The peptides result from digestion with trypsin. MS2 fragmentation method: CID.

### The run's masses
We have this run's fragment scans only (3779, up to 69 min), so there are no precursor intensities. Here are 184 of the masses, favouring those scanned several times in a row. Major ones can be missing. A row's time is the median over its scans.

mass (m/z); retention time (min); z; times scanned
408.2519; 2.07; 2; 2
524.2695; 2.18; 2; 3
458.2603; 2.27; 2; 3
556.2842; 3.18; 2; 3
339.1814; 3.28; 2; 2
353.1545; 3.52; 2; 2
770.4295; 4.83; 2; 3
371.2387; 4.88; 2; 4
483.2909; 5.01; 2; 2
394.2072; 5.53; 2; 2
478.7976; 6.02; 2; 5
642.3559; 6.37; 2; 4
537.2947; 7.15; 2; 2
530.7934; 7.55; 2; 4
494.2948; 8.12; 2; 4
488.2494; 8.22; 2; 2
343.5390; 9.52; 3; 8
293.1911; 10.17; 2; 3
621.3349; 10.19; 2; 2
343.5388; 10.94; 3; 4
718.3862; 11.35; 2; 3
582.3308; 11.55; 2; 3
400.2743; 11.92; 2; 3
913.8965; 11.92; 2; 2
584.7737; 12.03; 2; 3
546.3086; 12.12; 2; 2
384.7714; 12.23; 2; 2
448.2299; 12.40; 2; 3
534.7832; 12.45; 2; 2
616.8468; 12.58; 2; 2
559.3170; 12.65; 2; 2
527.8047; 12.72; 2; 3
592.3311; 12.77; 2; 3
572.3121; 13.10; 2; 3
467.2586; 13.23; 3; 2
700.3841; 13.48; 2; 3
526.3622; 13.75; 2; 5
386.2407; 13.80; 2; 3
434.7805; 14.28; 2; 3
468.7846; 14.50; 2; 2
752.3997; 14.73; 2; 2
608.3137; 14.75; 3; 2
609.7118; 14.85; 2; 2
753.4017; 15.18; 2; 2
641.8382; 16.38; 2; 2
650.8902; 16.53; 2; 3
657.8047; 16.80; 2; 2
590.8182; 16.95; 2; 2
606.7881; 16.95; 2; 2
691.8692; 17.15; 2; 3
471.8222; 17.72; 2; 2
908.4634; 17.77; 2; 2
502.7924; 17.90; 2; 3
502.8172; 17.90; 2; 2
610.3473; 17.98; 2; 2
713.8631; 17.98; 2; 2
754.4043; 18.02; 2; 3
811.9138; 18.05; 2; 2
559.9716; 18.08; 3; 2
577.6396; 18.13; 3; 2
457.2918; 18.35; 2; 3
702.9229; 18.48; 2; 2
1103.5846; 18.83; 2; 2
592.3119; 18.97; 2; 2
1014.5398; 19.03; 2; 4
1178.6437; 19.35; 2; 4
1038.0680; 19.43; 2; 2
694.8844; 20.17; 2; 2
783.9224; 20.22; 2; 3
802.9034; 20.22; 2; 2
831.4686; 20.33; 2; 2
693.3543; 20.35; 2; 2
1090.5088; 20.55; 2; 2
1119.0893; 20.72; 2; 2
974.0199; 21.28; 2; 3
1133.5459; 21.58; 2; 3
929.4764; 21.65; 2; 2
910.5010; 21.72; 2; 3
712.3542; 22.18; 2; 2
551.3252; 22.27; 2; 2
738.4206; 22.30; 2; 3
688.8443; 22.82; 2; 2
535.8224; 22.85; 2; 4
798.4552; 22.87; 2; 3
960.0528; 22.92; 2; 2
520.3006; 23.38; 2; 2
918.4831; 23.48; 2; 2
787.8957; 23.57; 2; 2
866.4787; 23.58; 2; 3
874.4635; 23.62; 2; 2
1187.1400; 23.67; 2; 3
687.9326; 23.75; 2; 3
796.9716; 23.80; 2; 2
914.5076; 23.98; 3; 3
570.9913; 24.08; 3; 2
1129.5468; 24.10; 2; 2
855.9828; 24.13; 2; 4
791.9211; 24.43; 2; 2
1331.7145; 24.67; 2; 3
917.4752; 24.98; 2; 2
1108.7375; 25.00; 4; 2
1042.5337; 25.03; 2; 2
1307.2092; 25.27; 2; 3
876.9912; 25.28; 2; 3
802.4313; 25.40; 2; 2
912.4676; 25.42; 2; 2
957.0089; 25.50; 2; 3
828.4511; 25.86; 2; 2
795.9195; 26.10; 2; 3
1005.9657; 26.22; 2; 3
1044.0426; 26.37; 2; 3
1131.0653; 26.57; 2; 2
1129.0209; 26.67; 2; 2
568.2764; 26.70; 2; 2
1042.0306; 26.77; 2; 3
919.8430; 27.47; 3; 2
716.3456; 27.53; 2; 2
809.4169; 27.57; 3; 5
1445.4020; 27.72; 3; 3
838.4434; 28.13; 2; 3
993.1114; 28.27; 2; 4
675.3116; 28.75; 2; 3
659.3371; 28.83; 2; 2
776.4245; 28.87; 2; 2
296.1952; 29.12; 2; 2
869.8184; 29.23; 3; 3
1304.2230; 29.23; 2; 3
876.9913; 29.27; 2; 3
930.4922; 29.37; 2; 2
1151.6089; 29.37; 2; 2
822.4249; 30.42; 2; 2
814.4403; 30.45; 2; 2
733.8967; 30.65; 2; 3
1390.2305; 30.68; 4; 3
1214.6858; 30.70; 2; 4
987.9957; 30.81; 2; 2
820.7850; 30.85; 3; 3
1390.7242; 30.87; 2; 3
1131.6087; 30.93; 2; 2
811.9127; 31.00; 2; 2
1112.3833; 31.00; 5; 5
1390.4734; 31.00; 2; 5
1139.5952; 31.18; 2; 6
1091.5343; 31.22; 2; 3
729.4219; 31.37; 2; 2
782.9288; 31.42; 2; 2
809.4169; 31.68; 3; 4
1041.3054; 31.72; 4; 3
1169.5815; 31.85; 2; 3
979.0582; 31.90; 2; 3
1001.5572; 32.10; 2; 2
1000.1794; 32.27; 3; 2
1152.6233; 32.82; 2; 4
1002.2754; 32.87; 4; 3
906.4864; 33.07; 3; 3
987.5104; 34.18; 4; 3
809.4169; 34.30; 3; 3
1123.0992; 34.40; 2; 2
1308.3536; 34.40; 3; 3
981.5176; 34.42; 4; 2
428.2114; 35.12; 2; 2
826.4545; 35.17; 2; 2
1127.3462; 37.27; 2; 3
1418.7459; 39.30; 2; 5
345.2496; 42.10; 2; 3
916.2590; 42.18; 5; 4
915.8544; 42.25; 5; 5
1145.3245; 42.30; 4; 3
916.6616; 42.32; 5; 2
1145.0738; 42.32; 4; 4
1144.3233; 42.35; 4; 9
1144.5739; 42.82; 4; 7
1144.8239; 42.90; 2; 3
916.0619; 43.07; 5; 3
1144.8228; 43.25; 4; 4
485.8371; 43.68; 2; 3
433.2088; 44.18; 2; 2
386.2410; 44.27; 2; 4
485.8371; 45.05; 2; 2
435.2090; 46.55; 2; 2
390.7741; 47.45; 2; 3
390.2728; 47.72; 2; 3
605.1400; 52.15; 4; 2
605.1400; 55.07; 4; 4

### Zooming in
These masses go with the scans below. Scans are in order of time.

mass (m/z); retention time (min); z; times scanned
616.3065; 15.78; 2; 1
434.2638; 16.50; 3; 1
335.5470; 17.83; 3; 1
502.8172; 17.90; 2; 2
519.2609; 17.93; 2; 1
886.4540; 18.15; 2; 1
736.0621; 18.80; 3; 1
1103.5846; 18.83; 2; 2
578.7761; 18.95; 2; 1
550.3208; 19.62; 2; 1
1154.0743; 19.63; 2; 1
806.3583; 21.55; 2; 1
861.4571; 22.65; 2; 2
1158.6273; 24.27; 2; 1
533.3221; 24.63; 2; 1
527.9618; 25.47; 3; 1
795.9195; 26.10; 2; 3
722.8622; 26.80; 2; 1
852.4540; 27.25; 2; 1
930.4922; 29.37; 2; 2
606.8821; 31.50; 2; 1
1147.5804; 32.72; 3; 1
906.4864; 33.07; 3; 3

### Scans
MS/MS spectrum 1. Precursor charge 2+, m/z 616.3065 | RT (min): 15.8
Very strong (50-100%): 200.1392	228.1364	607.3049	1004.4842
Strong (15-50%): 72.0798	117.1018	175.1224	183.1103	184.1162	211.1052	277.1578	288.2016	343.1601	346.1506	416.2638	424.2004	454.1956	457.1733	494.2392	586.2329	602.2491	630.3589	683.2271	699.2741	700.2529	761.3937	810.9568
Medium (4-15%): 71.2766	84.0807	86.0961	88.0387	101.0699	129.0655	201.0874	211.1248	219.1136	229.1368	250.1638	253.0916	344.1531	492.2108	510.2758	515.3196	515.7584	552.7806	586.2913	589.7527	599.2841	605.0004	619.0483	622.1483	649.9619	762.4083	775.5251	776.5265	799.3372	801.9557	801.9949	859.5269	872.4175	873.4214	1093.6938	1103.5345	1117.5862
Ions assigned: immonium V (72.0798), immonium L/I (86.0961), immonium D (88.0387), a1 (101.0699), y1 (175.1224), a2 (200.1392), b2-NH3 (211.1052), b2 (228.1364), y2 (288.2016), b3 (343.1601), y3 (416.2638), b4-NH3 (454.1956), y8-NH3++ (494.2392), b5 (602.2491), p-H2O++ (607.3049), y5 (630.3589), b6-H2O (699.2741), b6-NH3 (700.2529), y6 (761.3937), b7-NH3 (799.3372), y7-NH3 (872.4175), y7-NH3 iso1 (873.4214), y8 (1004.4842), y9 (1103.5345)
Best candidate: QVDQMDVQLR (99%)

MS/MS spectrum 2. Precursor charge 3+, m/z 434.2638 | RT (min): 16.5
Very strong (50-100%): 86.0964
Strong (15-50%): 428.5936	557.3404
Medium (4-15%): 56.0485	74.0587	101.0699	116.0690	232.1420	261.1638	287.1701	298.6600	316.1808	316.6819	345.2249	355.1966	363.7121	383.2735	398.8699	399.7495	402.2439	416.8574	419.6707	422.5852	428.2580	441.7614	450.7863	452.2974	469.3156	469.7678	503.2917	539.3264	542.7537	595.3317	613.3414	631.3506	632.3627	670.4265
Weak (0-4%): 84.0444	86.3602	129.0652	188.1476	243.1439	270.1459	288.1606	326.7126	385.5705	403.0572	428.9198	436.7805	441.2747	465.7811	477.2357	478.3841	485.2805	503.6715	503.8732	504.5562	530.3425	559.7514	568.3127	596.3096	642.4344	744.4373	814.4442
Ions assigned: immonium T (74.0587), immonium Q-NH3 (84.0444), immonium L/I (86.0964), immonium Q (101.0699), y2 (232.1420), y5-H2O++ (243.1439), y6++ (316.1808), b6-H2O++ (326.7126), y3 (345.2249), y7-H2O++ (363.7121), b3 (383.2735), b7++ (399.7495), y4 (402.2439), p-H2O+++ (428.2580), p-NH3+++ (428.5936), b8-NH3++ (441.7614), b4-H2O (452.2974), b9-H2O++ (469.7678), y5-H2O (485.2805), y5 (503.2917), b5-H2O (539.3264), b5 (557.3404), y6-H2O (613.3414), y6 (631.3506), a6 (642.4344), b6 (670.4265), y7 (744.4373), y8-NH3 (814.4442)
Best candidate: RLISSLQTGIGR (99%)

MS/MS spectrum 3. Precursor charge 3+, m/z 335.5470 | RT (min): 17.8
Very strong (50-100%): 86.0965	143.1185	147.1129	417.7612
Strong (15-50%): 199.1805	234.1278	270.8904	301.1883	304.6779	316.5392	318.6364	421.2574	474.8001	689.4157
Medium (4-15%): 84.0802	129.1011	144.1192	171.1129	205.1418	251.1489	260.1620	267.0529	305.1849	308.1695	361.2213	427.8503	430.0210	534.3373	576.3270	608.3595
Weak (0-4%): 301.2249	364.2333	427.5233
Ions assigned: immonium K-NH3 (84.0802), immonium L/I (86.0965), y1-H2O (129.1011), a2 (143.1185), y1 (147.1129), b2 (171.1129), internal-LH (251.1489), y3 (301.1883), y6++ (304.6779), internal-LHG (308.1695), y9+++ (316.5392), y7++ (361.2213), internal-ILH (364.2333), y8++ (417.7612), internal-ILHG (421.2574), b5 (534.3373), y6 (608.3595)
Best candidate: GLILHGLPGK (99%)

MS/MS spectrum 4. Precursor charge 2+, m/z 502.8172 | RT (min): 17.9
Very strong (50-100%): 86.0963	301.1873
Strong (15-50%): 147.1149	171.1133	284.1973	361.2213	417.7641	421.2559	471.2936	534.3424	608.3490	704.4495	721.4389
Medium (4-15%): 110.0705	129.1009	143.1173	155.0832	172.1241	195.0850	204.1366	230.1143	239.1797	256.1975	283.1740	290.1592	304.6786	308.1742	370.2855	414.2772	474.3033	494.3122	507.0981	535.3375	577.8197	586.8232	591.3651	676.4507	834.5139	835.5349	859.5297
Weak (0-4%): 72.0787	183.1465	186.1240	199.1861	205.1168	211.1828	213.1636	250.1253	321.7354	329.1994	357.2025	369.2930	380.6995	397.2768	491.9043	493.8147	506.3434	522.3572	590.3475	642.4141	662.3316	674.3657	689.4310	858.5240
Same neutral mass as scan 3, in a different charge state and at about the same time. Shared peaks include that scan's b2, b5, y1, y3, y6, y6++, y7++ and y8++.
Ions assigned: immonium L/I (86.0963), immonium H (110.0705), y1-H2O (129.1009), a2 (143.1173), y1 (147.1149), internal-PG (155.0832), b2 (171.1133), y2-H2O (186.1240), y2 (204.1366), a3 (256.1975), b3 (284.1973), y3 (301.1873), y6++ (304.6786), internal-LHG (308.1742), y7++ (361.2213), b4 (397.2768), y4 (414.2772), y8++ (417.7641), internal-ILHG (421.2559), y5 (471.2936), y9++ (474.3033), p-H2O++ (493.8147), p-NH3++ (494.3122), a5 (506.3434), b5 (534.3424), b6 (591.3651), y6 (608.3490), a7 (676.4507), b7 (704.4495), y7 (721.4389), y8 (834.5139), b9 (858.5240)
Best candidate: GLILHGLPGK (99%)

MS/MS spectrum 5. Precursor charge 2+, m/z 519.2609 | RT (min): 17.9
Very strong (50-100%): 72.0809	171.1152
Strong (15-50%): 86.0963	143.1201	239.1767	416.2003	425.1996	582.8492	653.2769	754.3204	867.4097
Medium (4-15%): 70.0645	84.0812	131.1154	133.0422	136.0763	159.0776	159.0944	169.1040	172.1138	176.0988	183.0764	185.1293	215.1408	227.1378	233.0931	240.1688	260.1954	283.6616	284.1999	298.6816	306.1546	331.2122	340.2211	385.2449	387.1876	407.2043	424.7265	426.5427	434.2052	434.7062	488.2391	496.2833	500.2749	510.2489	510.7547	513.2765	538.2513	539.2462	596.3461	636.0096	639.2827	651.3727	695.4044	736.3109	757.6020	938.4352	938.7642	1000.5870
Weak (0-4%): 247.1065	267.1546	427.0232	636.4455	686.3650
Ions assigned: immonium V (72.0809), immonium L/I (86.0963), a2 (143.1201), b2 (171.1152), internal-AL (185.1293), internal-LT (215.1408), b3 (284.1999), y2 (306.1546), b4 (385.2449), y3 (407.2043), y7-H2O++ (425.1996), y7++ (434.2052), b5 (500.2749), p-H2O++ (510.2489), p-NH3++ (510.7547), y4 (538.2513), y5 (653.2769), y6-H2O (736.3109), y6 (754.3204), y7 (867.4097), y8 (938.4352)
Best candidate: VALTDMTMR (99%)

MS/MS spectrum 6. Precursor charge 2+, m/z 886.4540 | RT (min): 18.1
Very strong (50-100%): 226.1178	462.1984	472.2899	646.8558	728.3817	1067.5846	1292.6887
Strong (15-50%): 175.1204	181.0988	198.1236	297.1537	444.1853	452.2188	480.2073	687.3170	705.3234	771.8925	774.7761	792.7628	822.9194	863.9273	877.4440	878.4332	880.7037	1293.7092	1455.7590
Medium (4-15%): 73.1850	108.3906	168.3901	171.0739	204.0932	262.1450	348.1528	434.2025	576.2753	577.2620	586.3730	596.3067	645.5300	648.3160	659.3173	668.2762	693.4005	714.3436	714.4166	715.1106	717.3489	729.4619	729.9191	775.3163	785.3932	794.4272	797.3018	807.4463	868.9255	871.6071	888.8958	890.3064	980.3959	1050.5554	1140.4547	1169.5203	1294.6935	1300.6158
Ions assigned: y1 (175.1204), internal-PQ-CO (198.1236), internal-PQ (226.1178), internal-SYP (348.1528), b5-H2O (462.1984), y4 (472.2899), b5 (480.2073), b6 (577.2620), internal-PQQEL (596.3067), y11++ (646.8558), b7-H2O (687.3170), b7 (705.3234), y6 (714.4166), y12++ (728.3817), y13++ (771.8925), p-H2O++ (877.4440), y9-NH3 (1050.5554), y9 (1067.5846), b11-H2O (1169.5203), y11 (1292.6887), b12 (1300.6158), y12 (1455.7590)
Best candidate: AGTSYPQPQQELPLSR (99%)

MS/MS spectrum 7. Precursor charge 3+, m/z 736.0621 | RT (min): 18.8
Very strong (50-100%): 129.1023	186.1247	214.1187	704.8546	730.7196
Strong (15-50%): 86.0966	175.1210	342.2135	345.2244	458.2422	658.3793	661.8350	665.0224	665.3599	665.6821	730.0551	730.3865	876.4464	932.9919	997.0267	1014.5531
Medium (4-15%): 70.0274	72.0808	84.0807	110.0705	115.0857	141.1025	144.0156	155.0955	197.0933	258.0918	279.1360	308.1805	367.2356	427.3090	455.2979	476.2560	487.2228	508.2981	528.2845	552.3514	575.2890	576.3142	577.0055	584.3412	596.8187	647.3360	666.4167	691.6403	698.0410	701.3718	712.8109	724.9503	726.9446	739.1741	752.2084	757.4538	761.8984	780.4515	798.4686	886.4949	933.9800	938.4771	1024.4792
Ions assigned: immonium V (72.0808), immonium K-NH3 (84.0807), immonium L/I (86.0966), immonium H (110.0705), y1 (175.1210), a2 (186.1247), b2-NH3 (197.0933), b2 (214.1187), internal-PC[Carbamidomethyl] (258.0918), b3 (342.2135), y3 (345.2244), b4 (455.2979), b9++ (528.2845), y10++ (576.3142), b5 (584.3412), b10++ (596.8187), y6 (658.3793), y17+++ (665.0224), y17+++ iso1 (665.3599), y18+++ (698.0410), y12++ (704.8546), p-H2O+++ (730.0551), p-NH3+++ (730.3865), p-NH3+++ iso1 (730.7196), y7 (757.4538), b7-H2O (780.4515), b7 (798.4686), y15++ (876.4464), y8 (886.4949), y16++ (932.9919), y17++ (997.0267), y9 (1014.5531)
Best candidate: NVKIETLPC[Carbamidomethyl]HQEVELAAVR (99%)

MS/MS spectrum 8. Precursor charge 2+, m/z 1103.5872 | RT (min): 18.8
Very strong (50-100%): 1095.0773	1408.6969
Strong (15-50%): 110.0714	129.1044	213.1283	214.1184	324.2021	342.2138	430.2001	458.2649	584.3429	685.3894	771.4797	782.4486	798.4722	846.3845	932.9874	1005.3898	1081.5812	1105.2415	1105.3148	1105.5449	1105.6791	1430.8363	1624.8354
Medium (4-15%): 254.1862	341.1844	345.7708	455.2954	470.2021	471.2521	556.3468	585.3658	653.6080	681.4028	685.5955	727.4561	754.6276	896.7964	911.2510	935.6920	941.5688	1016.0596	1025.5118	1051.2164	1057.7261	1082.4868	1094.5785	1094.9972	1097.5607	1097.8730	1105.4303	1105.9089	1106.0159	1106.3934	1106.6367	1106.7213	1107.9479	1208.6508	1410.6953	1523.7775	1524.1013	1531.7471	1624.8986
The same neutral mass as scan 7, in a different charge state and at about the same time. Recurring here: that scan's b2, b3, b4, b5, b7 and y16++.
Ions assigned: immonium H (110.0714), b2 (214.1184), b3-H2O (324.2021), b3 (342.2138), b4 (455.2954), a5 (556.3468), b5 (584.3429), b6 (685.3894), b7 (798.4722), y16++ (932.9874), p-H2O++ (1094.5785), p-NH3++ (1095.0773), y12 (1408.6969), b13-NH3 (1531.7471)
Best candidate: NVKIETLPC[Carbamidomethyl]HQEVELAAVR (90%)

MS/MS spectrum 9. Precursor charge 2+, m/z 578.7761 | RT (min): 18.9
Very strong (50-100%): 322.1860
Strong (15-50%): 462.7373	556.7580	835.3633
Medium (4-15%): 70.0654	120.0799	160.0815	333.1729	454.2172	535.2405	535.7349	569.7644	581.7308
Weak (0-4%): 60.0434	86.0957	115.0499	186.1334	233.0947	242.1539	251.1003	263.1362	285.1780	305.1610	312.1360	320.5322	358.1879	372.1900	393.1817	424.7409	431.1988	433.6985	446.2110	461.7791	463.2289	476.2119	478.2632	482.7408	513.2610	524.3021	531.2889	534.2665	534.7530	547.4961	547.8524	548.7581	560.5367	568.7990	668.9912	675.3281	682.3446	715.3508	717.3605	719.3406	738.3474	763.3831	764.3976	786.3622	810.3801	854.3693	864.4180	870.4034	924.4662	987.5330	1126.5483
Ions assigned: no assignments
Best candidate: no peptide assigned

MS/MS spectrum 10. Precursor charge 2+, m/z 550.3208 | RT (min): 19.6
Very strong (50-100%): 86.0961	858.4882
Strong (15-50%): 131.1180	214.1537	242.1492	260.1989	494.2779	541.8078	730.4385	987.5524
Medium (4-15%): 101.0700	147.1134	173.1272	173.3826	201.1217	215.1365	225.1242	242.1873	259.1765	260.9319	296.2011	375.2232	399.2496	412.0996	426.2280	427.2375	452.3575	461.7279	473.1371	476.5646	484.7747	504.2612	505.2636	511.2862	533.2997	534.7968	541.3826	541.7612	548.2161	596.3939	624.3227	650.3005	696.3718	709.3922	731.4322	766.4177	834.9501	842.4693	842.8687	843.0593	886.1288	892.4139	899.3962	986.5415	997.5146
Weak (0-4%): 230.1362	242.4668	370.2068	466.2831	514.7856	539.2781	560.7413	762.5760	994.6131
Ions assigned: immonium L/I (86.0961), immonium Q (101.0700), y1 (147.1134), a2 (214.1537), b2-NH3 (225.1242), b2 (242.1492), y2-H2O (242.1873), y2 (260.1989), b3 (370.2068), y3 (375.2232), y8-H2O++ (484.7747), y4 (504.2612), p-NH3++ (541.8078), y6 (730.4385), y7 (858.4882), y8 (986.5415)
Best candidate: LQQLIEDLK (99%)

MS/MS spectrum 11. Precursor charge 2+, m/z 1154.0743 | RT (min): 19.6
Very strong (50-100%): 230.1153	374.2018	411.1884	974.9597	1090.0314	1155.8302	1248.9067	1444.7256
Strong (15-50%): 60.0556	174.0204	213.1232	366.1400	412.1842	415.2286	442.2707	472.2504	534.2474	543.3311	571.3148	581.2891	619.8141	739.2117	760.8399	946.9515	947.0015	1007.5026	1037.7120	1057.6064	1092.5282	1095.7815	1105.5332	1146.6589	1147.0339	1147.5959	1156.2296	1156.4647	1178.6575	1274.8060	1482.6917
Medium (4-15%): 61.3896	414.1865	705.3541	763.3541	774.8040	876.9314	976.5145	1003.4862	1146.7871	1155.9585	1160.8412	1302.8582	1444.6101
Ions assigned: b2-NH3 (213.1232), b4 (472.2504), y4 (534.2474), b5 (571.3148), b8 (976.5145), y19++ (1090.0314), y13 (1444.7256)
Best candidate: KTQNVYELQEAGIEGIC[Carbamidomethyl]QAR (90%)

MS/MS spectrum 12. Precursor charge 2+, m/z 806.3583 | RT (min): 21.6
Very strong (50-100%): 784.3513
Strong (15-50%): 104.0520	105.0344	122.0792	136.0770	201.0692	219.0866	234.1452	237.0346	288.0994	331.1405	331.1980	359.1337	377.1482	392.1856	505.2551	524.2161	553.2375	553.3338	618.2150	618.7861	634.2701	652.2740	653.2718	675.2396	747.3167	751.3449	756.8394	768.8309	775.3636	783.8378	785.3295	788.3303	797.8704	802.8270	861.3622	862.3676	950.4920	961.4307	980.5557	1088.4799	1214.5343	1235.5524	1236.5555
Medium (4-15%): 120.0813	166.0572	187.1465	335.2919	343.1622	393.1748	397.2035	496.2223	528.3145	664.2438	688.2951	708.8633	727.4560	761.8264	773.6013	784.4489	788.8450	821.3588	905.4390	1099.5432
Ions assigned: immonium M (104.0520), immonium F (120.0813), immonium Y (136.0770), b2-H2O (201.0692), y2 (234.1452), b3-H2O (288.0994), internal-QVD (343.1622), b4-H2O (359.1337), b4 (377.1482), internal-SSAF (393.1748), y3 (397.2035), a5 (496.2223), b5 (524.2161), b6-H2O (634.2701), b6 (652.2740), b7 (751.3449), y7 (861.3622), y7 iso1 (862.3676), y9 (1088.4799), y10 (1235.5524), y10 iso1 (1236.5555)
Best candidate: MSSAFQVDFSDYSK (90%)

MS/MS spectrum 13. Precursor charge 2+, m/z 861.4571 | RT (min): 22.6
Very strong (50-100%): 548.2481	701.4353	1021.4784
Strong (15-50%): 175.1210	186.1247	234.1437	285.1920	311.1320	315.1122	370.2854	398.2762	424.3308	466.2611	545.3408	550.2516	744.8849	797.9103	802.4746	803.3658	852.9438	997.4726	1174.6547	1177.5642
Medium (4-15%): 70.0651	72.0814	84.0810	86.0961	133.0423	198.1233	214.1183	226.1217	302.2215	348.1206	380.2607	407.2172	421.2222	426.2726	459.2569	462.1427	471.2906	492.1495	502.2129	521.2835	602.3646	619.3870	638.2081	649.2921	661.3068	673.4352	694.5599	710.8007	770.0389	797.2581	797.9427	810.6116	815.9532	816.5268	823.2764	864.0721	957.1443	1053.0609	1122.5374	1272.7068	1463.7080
Ions assigned: immonium P (70.0651), immonium V (72.0814), immonium K-NH3 (84.0810), immonium L/I (86.0961), immonium C(cam) (133.0423), b2 (186.1247), y2 (234.1437), b3 (285.1920), internal-PGC[Carbamidomethyl] (315.1122), b4-H2O (380.2607), b4 (398.2762), b5 (545.3408), y5 (548.2481), b6 (602.3646), y6 (649.2921), a7 (673.4352), b7 (701.4353), b15++ (744.8849), p-NH3++ (852.9438), y10 (1021.4784), b12 (1174.6547), y12 (1177.5642)
Best candidate: KGVLFGVPGAFTPGC[Carbamidomethyl]SK (99%)

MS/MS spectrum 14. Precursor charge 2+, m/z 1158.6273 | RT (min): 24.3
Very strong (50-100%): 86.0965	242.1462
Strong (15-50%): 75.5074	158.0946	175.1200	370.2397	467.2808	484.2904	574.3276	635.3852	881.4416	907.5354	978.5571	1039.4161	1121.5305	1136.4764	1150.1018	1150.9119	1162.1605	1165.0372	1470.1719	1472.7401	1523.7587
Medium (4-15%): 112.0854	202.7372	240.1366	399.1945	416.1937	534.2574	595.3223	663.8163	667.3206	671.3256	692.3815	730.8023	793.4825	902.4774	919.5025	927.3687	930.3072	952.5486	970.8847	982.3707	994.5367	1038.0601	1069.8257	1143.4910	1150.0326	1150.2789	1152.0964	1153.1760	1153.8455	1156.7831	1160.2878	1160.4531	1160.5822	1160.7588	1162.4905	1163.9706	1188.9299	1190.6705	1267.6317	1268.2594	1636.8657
Ions assigned: immonium L/I (86.0965), immonium R-NH3 (112.0854), y1-NH3 (158.0946), y1 (175.1200), b2 (242.1462), b3 (370.2397), b4 (484.2904), y5 (574.3276), b7 (793.4825), y8 (881.4416), y9 (994.5367), y19++ (1038.0601), p-NH3++ (1150.1018), y12 (1267.6317), y14 (1523.7587), y15 (1636.8657)
Best candidate: IQKNPVLQQVACLGYSSVVNR (99%)

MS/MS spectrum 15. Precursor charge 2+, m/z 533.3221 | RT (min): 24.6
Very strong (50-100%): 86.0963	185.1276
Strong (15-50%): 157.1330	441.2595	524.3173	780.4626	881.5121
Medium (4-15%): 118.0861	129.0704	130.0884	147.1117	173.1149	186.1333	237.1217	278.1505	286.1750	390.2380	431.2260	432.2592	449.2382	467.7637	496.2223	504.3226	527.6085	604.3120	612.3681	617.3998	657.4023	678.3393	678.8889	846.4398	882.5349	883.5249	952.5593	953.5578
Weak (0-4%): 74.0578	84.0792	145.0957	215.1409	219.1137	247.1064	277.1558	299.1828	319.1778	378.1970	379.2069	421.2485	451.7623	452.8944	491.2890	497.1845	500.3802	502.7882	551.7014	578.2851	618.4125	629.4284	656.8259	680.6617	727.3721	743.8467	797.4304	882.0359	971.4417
Ions assigned: immonium K-NH3 (84.0792), immonium L/I (86.0963), y1-NH3 (130.0884), y1 (147.1117), a2 (157.1330), b2 (185.1276), b2 iso1 (186.1333), internal-YL (277.1558), y2 (278.1505), b3 (286.1750), internal-YLI (390.2380), b4-H2O (431.2260), y7-H2O++ (432.2592), y7++ (441.2595), b4 (449.2382), y4 (504.3226), p-H2O++ (524.3173), y5 (617.3998), b6-H2O (657.4023), y6 (780.4626), y7 (881.5121), y8 (952.5593), y8 iso1 (953.5578)
Best candidate: LATYLILMK (99%)

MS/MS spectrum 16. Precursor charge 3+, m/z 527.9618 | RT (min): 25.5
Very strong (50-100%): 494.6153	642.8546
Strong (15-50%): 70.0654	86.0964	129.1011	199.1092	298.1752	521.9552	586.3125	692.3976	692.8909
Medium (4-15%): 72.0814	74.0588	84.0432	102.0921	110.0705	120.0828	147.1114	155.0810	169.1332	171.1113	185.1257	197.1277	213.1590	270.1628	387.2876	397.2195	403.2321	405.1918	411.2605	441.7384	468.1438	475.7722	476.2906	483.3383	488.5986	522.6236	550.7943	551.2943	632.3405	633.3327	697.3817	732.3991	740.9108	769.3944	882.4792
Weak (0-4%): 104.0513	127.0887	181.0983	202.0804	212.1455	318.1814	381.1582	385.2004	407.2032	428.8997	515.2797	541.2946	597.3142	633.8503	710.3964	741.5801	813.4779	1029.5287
Ions assigned: immonium P (70.0654), immonium V (72.0814), y1++ (74.0588), immonium L/I (86.0964), immonium H (110.0705), immonium F (120.0828), y1-H2O (129.1011), y1 (147.1114), internal-PV-CO (169.1332), a2 (171.1113), b2-H2O (181.0983), internal-PV (197.1277), b2 (199.1092), internal-SN (202.0804), internal-VL (213.1590), b3 (298.1752), y7++ (385.2004), internal-LAAF (403.2321), b4 (411.2605), y8++ (441.7384), b9++ (475.7722), y9++ (515.2797), p-H2O+++ (521.9552), y10++ (550.7943), y11++ (586.3125), y6 (632.3405), y12-H2O++ (633.8503), y12++ (642.8546), y13++ (692.3976), y14-NH3++ (732.3991), y14++ (740.9108), y7 (769.3944), b8 (813.4779), y8 (882.4792), y9 (1029.5287)
Best candidate: TPVLAAFLHGISNNK (99%)

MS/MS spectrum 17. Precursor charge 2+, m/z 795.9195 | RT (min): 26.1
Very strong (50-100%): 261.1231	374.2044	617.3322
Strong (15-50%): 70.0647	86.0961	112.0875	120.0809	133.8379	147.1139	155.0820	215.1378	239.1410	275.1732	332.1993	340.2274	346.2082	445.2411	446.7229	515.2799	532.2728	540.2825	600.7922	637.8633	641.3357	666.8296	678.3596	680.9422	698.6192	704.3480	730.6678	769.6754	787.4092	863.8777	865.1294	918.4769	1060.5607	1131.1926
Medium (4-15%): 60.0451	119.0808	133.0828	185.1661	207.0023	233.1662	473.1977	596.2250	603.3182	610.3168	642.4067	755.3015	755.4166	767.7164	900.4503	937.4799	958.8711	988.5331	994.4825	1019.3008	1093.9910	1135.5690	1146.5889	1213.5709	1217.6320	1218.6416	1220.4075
Ions assigned: immonium S (60.0451), immonium L/I (86.0961), immonium F (120.0809), y1 (147.1139), b2 (261.1231), y2 (275.1732), internal-FLA (332.1993), a3 (346.2082), b3 (374.2044), b4 (445.2411), b5 (532.2728), y4 (540.2825), y11-NH3++ (600.7922), b6 (603.3182), y5 (641.3357), p-NH3++ (787.4092), y7-NH3 (900.4503), y8 (988.5331), y10 (1146.5889), y11 (1217.6320), y11 iso1 (1218.6416)
Best candidate: [Acetyl]-AFLASAAYLTHQQK (99%)

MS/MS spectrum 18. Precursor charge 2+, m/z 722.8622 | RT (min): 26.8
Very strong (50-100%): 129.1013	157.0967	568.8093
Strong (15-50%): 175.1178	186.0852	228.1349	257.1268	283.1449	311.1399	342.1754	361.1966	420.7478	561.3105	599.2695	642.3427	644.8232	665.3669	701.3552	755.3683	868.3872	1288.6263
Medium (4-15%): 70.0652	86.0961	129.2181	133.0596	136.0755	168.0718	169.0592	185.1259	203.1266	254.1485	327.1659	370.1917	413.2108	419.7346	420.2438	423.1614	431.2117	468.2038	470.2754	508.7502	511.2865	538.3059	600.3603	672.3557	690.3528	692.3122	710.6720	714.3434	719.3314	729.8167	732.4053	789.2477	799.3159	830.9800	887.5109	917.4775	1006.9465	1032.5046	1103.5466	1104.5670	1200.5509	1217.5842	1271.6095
Ions assigned: immonium L/I (86.0961), a1 (129.1013), b1 (157.0967), y1 (175.1178), internal-AN (186.0852), b2 (228.1349), b3 (342.1754), y2 (361.1966), b4 (413.2108), y4 (561.3105), y11++ (644.8232), y5 (690.3528), p-NH3++ (714.3434), b7 (755.3683), y7 (917.4775), y8 (1032.5046), y9 (1103.5466), y10-NH3 (1200.5509), y10 (1217.5842), y11-NH3 (1271.6095), y11 (1288.6263)
Best candidate: [Carbamyl]-IANADNLESIWR (90%)

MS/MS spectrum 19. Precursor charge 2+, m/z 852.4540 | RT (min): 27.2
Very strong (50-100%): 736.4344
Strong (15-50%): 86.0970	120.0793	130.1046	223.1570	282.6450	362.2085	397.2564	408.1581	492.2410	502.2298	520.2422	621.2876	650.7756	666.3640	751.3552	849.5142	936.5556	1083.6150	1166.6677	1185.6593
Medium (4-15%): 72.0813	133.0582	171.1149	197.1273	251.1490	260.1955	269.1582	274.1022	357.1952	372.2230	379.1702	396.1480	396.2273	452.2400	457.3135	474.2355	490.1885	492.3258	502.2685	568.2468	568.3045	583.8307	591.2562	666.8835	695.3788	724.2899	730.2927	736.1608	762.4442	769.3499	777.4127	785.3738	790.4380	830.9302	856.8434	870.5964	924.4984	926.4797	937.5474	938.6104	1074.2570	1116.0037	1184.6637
Ions assigned: immonium L/I (86.0970), immonium F (120.0793), y2 (260.1955), y3 (397.2564), a5 (492.2410), y4-H2O (492.3258), b5-H2O (502.2298), b5 (520.2422), y10-H2O++ (583.8307), b6 (621.2876), y11++ (666.3640), y6 (736.4344), y7 (849.5142), y8 (936.5556), y9 (1083.6150), y10-H2O (1166.6677), y10 (1184.6637)
Best candidate: LSDGFTFSIPELHLK (99%)

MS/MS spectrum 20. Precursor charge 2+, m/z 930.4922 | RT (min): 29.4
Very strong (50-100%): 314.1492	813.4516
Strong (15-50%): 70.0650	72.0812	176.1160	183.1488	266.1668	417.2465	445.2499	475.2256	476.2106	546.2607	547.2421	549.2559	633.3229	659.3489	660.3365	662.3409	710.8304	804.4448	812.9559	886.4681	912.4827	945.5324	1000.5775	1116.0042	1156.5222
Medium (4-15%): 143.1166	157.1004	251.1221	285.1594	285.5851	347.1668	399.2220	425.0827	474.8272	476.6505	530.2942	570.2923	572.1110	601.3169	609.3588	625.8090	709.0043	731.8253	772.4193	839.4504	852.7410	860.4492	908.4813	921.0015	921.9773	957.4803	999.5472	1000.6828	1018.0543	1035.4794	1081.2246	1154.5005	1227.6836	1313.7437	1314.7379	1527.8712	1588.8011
Ions assigned: immonium P (70.0650), b3-H2O (314.1492), internal-SPLT (399.2220), a4 (417.2465), b4 (445.2499), y4 (475.2256), y5 (546.2607), b6 (633.3229), y6 (659.3489), y7 (772.4193), y15-H2O++ (804.4448), y15++ (813.4516), y8 (886.4681), p-NH3++ (921.9773), b9-NH3 (957.4803), y9 (999.5472), y11 (1227.6836), b12 (1314.7379)
Best candidate: FSPLTSN[Deamidated]LINLLAENGR (75%) / FSPLTSNLINLLAENGR via the M+1 peak (15%)

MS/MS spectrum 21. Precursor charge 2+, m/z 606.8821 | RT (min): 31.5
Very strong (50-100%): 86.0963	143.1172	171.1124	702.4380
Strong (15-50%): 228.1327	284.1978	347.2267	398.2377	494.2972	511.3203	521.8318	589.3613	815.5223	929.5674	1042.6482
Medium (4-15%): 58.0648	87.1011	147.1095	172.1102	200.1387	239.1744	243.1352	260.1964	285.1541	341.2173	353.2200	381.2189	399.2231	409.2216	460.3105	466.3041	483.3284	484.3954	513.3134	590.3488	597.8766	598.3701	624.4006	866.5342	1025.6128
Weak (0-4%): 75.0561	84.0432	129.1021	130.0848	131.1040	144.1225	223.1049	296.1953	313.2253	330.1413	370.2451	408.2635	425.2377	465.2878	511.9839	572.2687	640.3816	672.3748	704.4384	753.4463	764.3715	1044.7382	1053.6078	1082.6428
Ions assigned: immonium E-H2O (84.0432), immonium L/I (86.0963), immonium L/I iso1 (87.1011), y1-H2O (129.1021), y1-NH3 (130.0848), a2 (143.1172), a2 iso1 (144.1225), b2 (171.1124), internal-LN-CO (200.1387), internal-LN (228.1327), internal-LE (243.1352), y2 (260.1964), b3 (284.1978), internal-ILN (341.2173), y3 (347.2267), a4 (370.2451), b4-NH3 (381.2189), b4 (398.2377), y7++ (408.2635), y4 (460.3105), y8++ (465.2878), a5 (483.3284), b5-NH3 (494.2972), b5 (511.3203), y9-NH3++ (513.3134), y9++ (521.8318), y5 (589.3613), p-H2O++ (597.8766), p-NH3++ (598.3701), b6 (624.4006), y6 (702.4380), b7 (753.4463), y7 (815.5223), b8 (866.5342), y8 (929.5674), y9-NH3 (1025.6128), y9 (1042.6482)
Best candidate: GILNILELSLK (99%)

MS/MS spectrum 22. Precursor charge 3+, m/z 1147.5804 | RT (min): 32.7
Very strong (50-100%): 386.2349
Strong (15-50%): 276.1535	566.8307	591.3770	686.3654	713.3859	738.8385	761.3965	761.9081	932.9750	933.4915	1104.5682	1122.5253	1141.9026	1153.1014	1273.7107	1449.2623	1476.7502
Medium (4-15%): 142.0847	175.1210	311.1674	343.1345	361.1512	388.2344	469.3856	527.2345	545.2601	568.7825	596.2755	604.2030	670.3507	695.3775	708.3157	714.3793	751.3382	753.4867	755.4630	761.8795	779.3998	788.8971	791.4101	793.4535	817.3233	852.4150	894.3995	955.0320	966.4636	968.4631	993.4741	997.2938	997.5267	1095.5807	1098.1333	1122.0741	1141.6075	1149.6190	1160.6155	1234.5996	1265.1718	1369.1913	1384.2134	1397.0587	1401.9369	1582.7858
Ions assigned: y2 (276.1535), y5-H2O (527.2345), y5 (545.2601), y6 (708.3157), y13-H2O++ (779.3998), y7 (894.3995), b16++ (932.9750), b8 (966.4636), y8 (993.4741), y19-H2O++ (1122.0741), y10 (1234.5996), b22-NH3++ (1265.1718), b25++ (1476.7502), b27++ (1582.7858)
Best candidate: MFGQELLFGRLDKDTLQNVLQVWYGPDEK via the M+1 peak (50%) / MFGQELLFGRLDKDTLQN[Deamidated]VLQVWYGPDEK (20%) / MFGQELLFGRLDKDTLQ[Deamidated]NVLQVWYGPDEK (15%)

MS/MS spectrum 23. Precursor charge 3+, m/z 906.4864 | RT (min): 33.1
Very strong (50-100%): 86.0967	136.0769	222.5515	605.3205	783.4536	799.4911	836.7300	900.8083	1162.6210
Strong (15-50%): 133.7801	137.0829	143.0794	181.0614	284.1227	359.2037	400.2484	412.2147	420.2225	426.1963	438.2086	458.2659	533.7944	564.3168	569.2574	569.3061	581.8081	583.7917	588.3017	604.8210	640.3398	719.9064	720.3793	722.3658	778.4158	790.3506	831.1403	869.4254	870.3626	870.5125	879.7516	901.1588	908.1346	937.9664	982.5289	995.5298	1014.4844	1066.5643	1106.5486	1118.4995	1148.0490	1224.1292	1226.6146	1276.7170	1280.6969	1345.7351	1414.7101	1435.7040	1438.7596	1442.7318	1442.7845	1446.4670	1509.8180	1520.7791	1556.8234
Ions assigned: immonium L/I (86.0967), immonium Y (136.0769), internal-PDA (284.1227), y3 (359.2037), y7++ (400.2484), internal-PDAAA (426.1963), y4 (458.2659), b9++ (533.7944), internal-YIYE (569.2574), b10++ (569.3061), y10++ (581.8081), b11++ (604.8210), b11++ iso1 (605.3205), b12++ (640.3398), b14++ (778.4158), b6 (783.4536), y7 (799.4911), y8 (870.5125), p-NH3+++ (900.8083), y9-NH3 (982.5289), b8 (995.5298), b9 (1066.5643), y10 (1162.6210), y12 (1438.7596), b13 (1442.7318), y13 (1509.8180)
Best candidate: RDWLVIPDAAAAYIYEAVNKVSPR (99%)

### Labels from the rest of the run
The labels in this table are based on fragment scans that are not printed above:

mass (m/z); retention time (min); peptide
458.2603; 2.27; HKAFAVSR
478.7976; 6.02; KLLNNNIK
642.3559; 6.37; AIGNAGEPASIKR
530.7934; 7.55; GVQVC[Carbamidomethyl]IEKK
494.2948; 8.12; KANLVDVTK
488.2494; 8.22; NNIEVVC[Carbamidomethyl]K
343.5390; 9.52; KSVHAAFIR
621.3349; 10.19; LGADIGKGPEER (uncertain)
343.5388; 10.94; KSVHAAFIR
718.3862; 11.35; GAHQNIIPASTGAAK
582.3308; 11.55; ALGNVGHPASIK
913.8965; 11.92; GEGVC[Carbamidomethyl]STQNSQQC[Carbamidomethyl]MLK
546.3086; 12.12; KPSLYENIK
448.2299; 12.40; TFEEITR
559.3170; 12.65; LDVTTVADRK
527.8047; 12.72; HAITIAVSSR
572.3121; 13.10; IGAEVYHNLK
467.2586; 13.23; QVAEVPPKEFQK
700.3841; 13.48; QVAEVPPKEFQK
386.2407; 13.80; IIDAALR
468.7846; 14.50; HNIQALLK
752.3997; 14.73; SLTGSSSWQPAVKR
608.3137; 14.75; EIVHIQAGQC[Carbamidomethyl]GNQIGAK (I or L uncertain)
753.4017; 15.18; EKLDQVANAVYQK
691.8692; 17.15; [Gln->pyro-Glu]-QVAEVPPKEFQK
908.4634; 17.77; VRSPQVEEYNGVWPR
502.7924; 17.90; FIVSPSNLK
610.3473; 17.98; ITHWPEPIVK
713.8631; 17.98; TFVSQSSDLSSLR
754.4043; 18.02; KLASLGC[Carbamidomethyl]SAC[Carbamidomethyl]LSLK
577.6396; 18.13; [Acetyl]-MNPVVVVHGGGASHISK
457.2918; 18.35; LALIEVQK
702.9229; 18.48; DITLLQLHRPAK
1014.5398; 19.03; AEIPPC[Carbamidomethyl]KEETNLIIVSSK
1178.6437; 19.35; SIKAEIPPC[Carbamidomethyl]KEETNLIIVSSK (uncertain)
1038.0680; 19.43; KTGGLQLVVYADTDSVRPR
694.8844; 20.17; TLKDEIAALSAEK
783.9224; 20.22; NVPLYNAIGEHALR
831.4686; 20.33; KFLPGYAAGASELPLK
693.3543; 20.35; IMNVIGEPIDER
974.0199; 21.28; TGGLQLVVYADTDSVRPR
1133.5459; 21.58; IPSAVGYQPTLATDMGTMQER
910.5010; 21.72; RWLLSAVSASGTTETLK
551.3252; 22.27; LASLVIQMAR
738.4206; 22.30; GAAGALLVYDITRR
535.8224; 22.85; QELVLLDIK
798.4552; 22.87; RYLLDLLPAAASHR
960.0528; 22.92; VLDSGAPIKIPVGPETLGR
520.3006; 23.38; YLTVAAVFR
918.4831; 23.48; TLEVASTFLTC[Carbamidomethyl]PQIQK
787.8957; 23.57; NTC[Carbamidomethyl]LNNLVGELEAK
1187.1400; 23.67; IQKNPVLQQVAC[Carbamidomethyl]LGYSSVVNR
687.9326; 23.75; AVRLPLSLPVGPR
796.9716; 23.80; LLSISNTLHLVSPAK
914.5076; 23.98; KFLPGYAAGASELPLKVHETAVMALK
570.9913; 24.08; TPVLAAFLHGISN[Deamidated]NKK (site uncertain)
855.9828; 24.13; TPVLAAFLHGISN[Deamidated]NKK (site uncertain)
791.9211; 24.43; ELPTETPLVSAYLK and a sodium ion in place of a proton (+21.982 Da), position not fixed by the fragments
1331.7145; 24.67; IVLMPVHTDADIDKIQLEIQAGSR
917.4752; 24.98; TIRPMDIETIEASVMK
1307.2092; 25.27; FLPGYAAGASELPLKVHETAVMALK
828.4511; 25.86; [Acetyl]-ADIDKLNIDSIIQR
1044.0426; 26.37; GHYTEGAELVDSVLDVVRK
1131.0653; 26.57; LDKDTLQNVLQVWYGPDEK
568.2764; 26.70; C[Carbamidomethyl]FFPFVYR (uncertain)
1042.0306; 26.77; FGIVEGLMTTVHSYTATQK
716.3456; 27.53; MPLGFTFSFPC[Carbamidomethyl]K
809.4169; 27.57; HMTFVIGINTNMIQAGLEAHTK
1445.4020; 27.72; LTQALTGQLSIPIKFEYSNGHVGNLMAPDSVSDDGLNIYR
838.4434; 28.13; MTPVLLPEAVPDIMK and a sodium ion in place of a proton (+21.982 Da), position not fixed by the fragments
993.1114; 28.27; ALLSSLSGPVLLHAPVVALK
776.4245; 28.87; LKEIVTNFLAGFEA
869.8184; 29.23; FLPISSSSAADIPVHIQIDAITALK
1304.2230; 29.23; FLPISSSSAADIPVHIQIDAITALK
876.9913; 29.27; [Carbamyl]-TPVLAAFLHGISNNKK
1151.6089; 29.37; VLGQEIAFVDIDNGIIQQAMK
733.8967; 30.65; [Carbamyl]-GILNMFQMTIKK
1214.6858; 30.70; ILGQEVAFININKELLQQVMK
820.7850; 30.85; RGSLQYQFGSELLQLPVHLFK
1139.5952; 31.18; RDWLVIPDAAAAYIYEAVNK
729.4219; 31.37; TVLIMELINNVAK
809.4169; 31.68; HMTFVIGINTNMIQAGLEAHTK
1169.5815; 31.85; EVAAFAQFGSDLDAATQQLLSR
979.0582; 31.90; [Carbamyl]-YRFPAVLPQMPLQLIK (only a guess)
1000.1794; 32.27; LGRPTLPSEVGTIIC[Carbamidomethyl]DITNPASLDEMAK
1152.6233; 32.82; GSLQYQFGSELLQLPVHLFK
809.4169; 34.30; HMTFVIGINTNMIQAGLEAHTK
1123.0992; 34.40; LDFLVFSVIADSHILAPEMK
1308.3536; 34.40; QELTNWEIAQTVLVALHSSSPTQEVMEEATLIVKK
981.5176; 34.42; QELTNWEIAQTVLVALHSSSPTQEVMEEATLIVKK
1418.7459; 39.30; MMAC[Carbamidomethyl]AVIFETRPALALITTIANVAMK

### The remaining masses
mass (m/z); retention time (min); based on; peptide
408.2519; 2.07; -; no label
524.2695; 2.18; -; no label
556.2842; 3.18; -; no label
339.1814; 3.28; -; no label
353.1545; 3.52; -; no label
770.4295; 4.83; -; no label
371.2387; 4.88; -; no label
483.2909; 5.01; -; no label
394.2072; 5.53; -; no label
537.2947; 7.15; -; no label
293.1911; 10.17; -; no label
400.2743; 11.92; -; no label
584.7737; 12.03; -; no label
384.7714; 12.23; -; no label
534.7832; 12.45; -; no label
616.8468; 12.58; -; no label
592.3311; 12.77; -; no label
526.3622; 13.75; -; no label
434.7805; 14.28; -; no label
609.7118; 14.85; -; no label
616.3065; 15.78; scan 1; QVDQMDVQLR
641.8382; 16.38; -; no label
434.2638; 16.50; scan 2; RLISSLQTGIGR
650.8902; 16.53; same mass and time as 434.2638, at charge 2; RLISSLQTGIGR
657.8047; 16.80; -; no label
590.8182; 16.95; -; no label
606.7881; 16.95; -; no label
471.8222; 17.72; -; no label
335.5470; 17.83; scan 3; GLILHGLPGK
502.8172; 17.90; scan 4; GLILHGLPGK
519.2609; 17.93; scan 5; VALTDMTMR
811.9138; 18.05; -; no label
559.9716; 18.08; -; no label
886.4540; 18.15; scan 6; AGTSYPQPQQELPLSR
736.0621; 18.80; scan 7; NVKIETLPC[Carbamidomethyl]HQEVELAAVR
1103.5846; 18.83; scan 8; NVKIETLPC[Carbamidomethyl]HQEVELAAVR
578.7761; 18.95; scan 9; no label
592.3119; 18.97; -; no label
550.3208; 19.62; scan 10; LQQLIEDLK
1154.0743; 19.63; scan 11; KTQNVYELQEAGIEGIC[Carbamidomethyl]QAR
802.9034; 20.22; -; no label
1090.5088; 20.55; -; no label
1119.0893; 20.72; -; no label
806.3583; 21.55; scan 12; MSSAFQVDFSDYSK
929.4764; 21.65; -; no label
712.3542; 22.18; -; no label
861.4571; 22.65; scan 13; KGVLFGVPGAFTPGC[Carbamidomethyl]SK
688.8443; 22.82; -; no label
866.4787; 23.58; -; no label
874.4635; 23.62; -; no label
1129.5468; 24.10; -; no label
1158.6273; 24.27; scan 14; IQKNPVLQQVACLGYSSVVNR
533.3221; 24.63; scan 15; LATYLILMK
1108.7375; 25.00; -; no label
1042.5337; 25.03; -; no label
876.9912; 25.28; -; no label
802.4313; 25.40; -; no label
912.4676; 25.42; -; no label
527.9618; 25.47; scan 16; TPVLAAFLHGISNNK
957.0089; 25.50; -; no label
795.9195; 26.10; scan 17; [Acetyl]-AFLASAAYLTHQQK
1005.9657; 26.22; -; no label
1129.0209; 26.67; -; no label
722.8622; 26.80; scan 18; [Carbamyl]-IANADNLESIWR
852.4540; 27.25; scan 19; LSDGFTFSIPELHLK
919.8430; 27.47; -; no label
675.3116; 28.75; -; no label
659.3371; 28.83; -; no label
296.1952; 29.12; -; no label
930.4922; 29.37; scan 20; FSPLTSN[Deamidated]LINLLAENGR (uncertain)
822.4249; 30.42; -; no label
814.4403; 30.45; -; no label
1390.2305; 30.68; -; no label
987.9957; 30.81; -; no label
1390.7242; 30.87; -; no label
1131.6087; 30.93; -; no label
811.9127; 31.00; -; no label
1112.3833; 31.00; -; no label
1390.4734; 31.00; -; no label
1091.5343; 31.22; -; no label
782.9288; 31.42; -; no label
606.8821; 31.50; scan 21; GILNILELSLK
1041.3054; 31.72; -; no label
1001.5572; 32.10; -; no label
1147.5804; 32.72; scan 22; MFGQELLFGRLDKDTLQNVLQVWYGPDEK via the M+1 peak (modification uncertain)
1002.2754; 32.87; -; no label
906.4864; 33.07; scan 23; RDWLVIPDAAAAYIYEAVNKVSPR
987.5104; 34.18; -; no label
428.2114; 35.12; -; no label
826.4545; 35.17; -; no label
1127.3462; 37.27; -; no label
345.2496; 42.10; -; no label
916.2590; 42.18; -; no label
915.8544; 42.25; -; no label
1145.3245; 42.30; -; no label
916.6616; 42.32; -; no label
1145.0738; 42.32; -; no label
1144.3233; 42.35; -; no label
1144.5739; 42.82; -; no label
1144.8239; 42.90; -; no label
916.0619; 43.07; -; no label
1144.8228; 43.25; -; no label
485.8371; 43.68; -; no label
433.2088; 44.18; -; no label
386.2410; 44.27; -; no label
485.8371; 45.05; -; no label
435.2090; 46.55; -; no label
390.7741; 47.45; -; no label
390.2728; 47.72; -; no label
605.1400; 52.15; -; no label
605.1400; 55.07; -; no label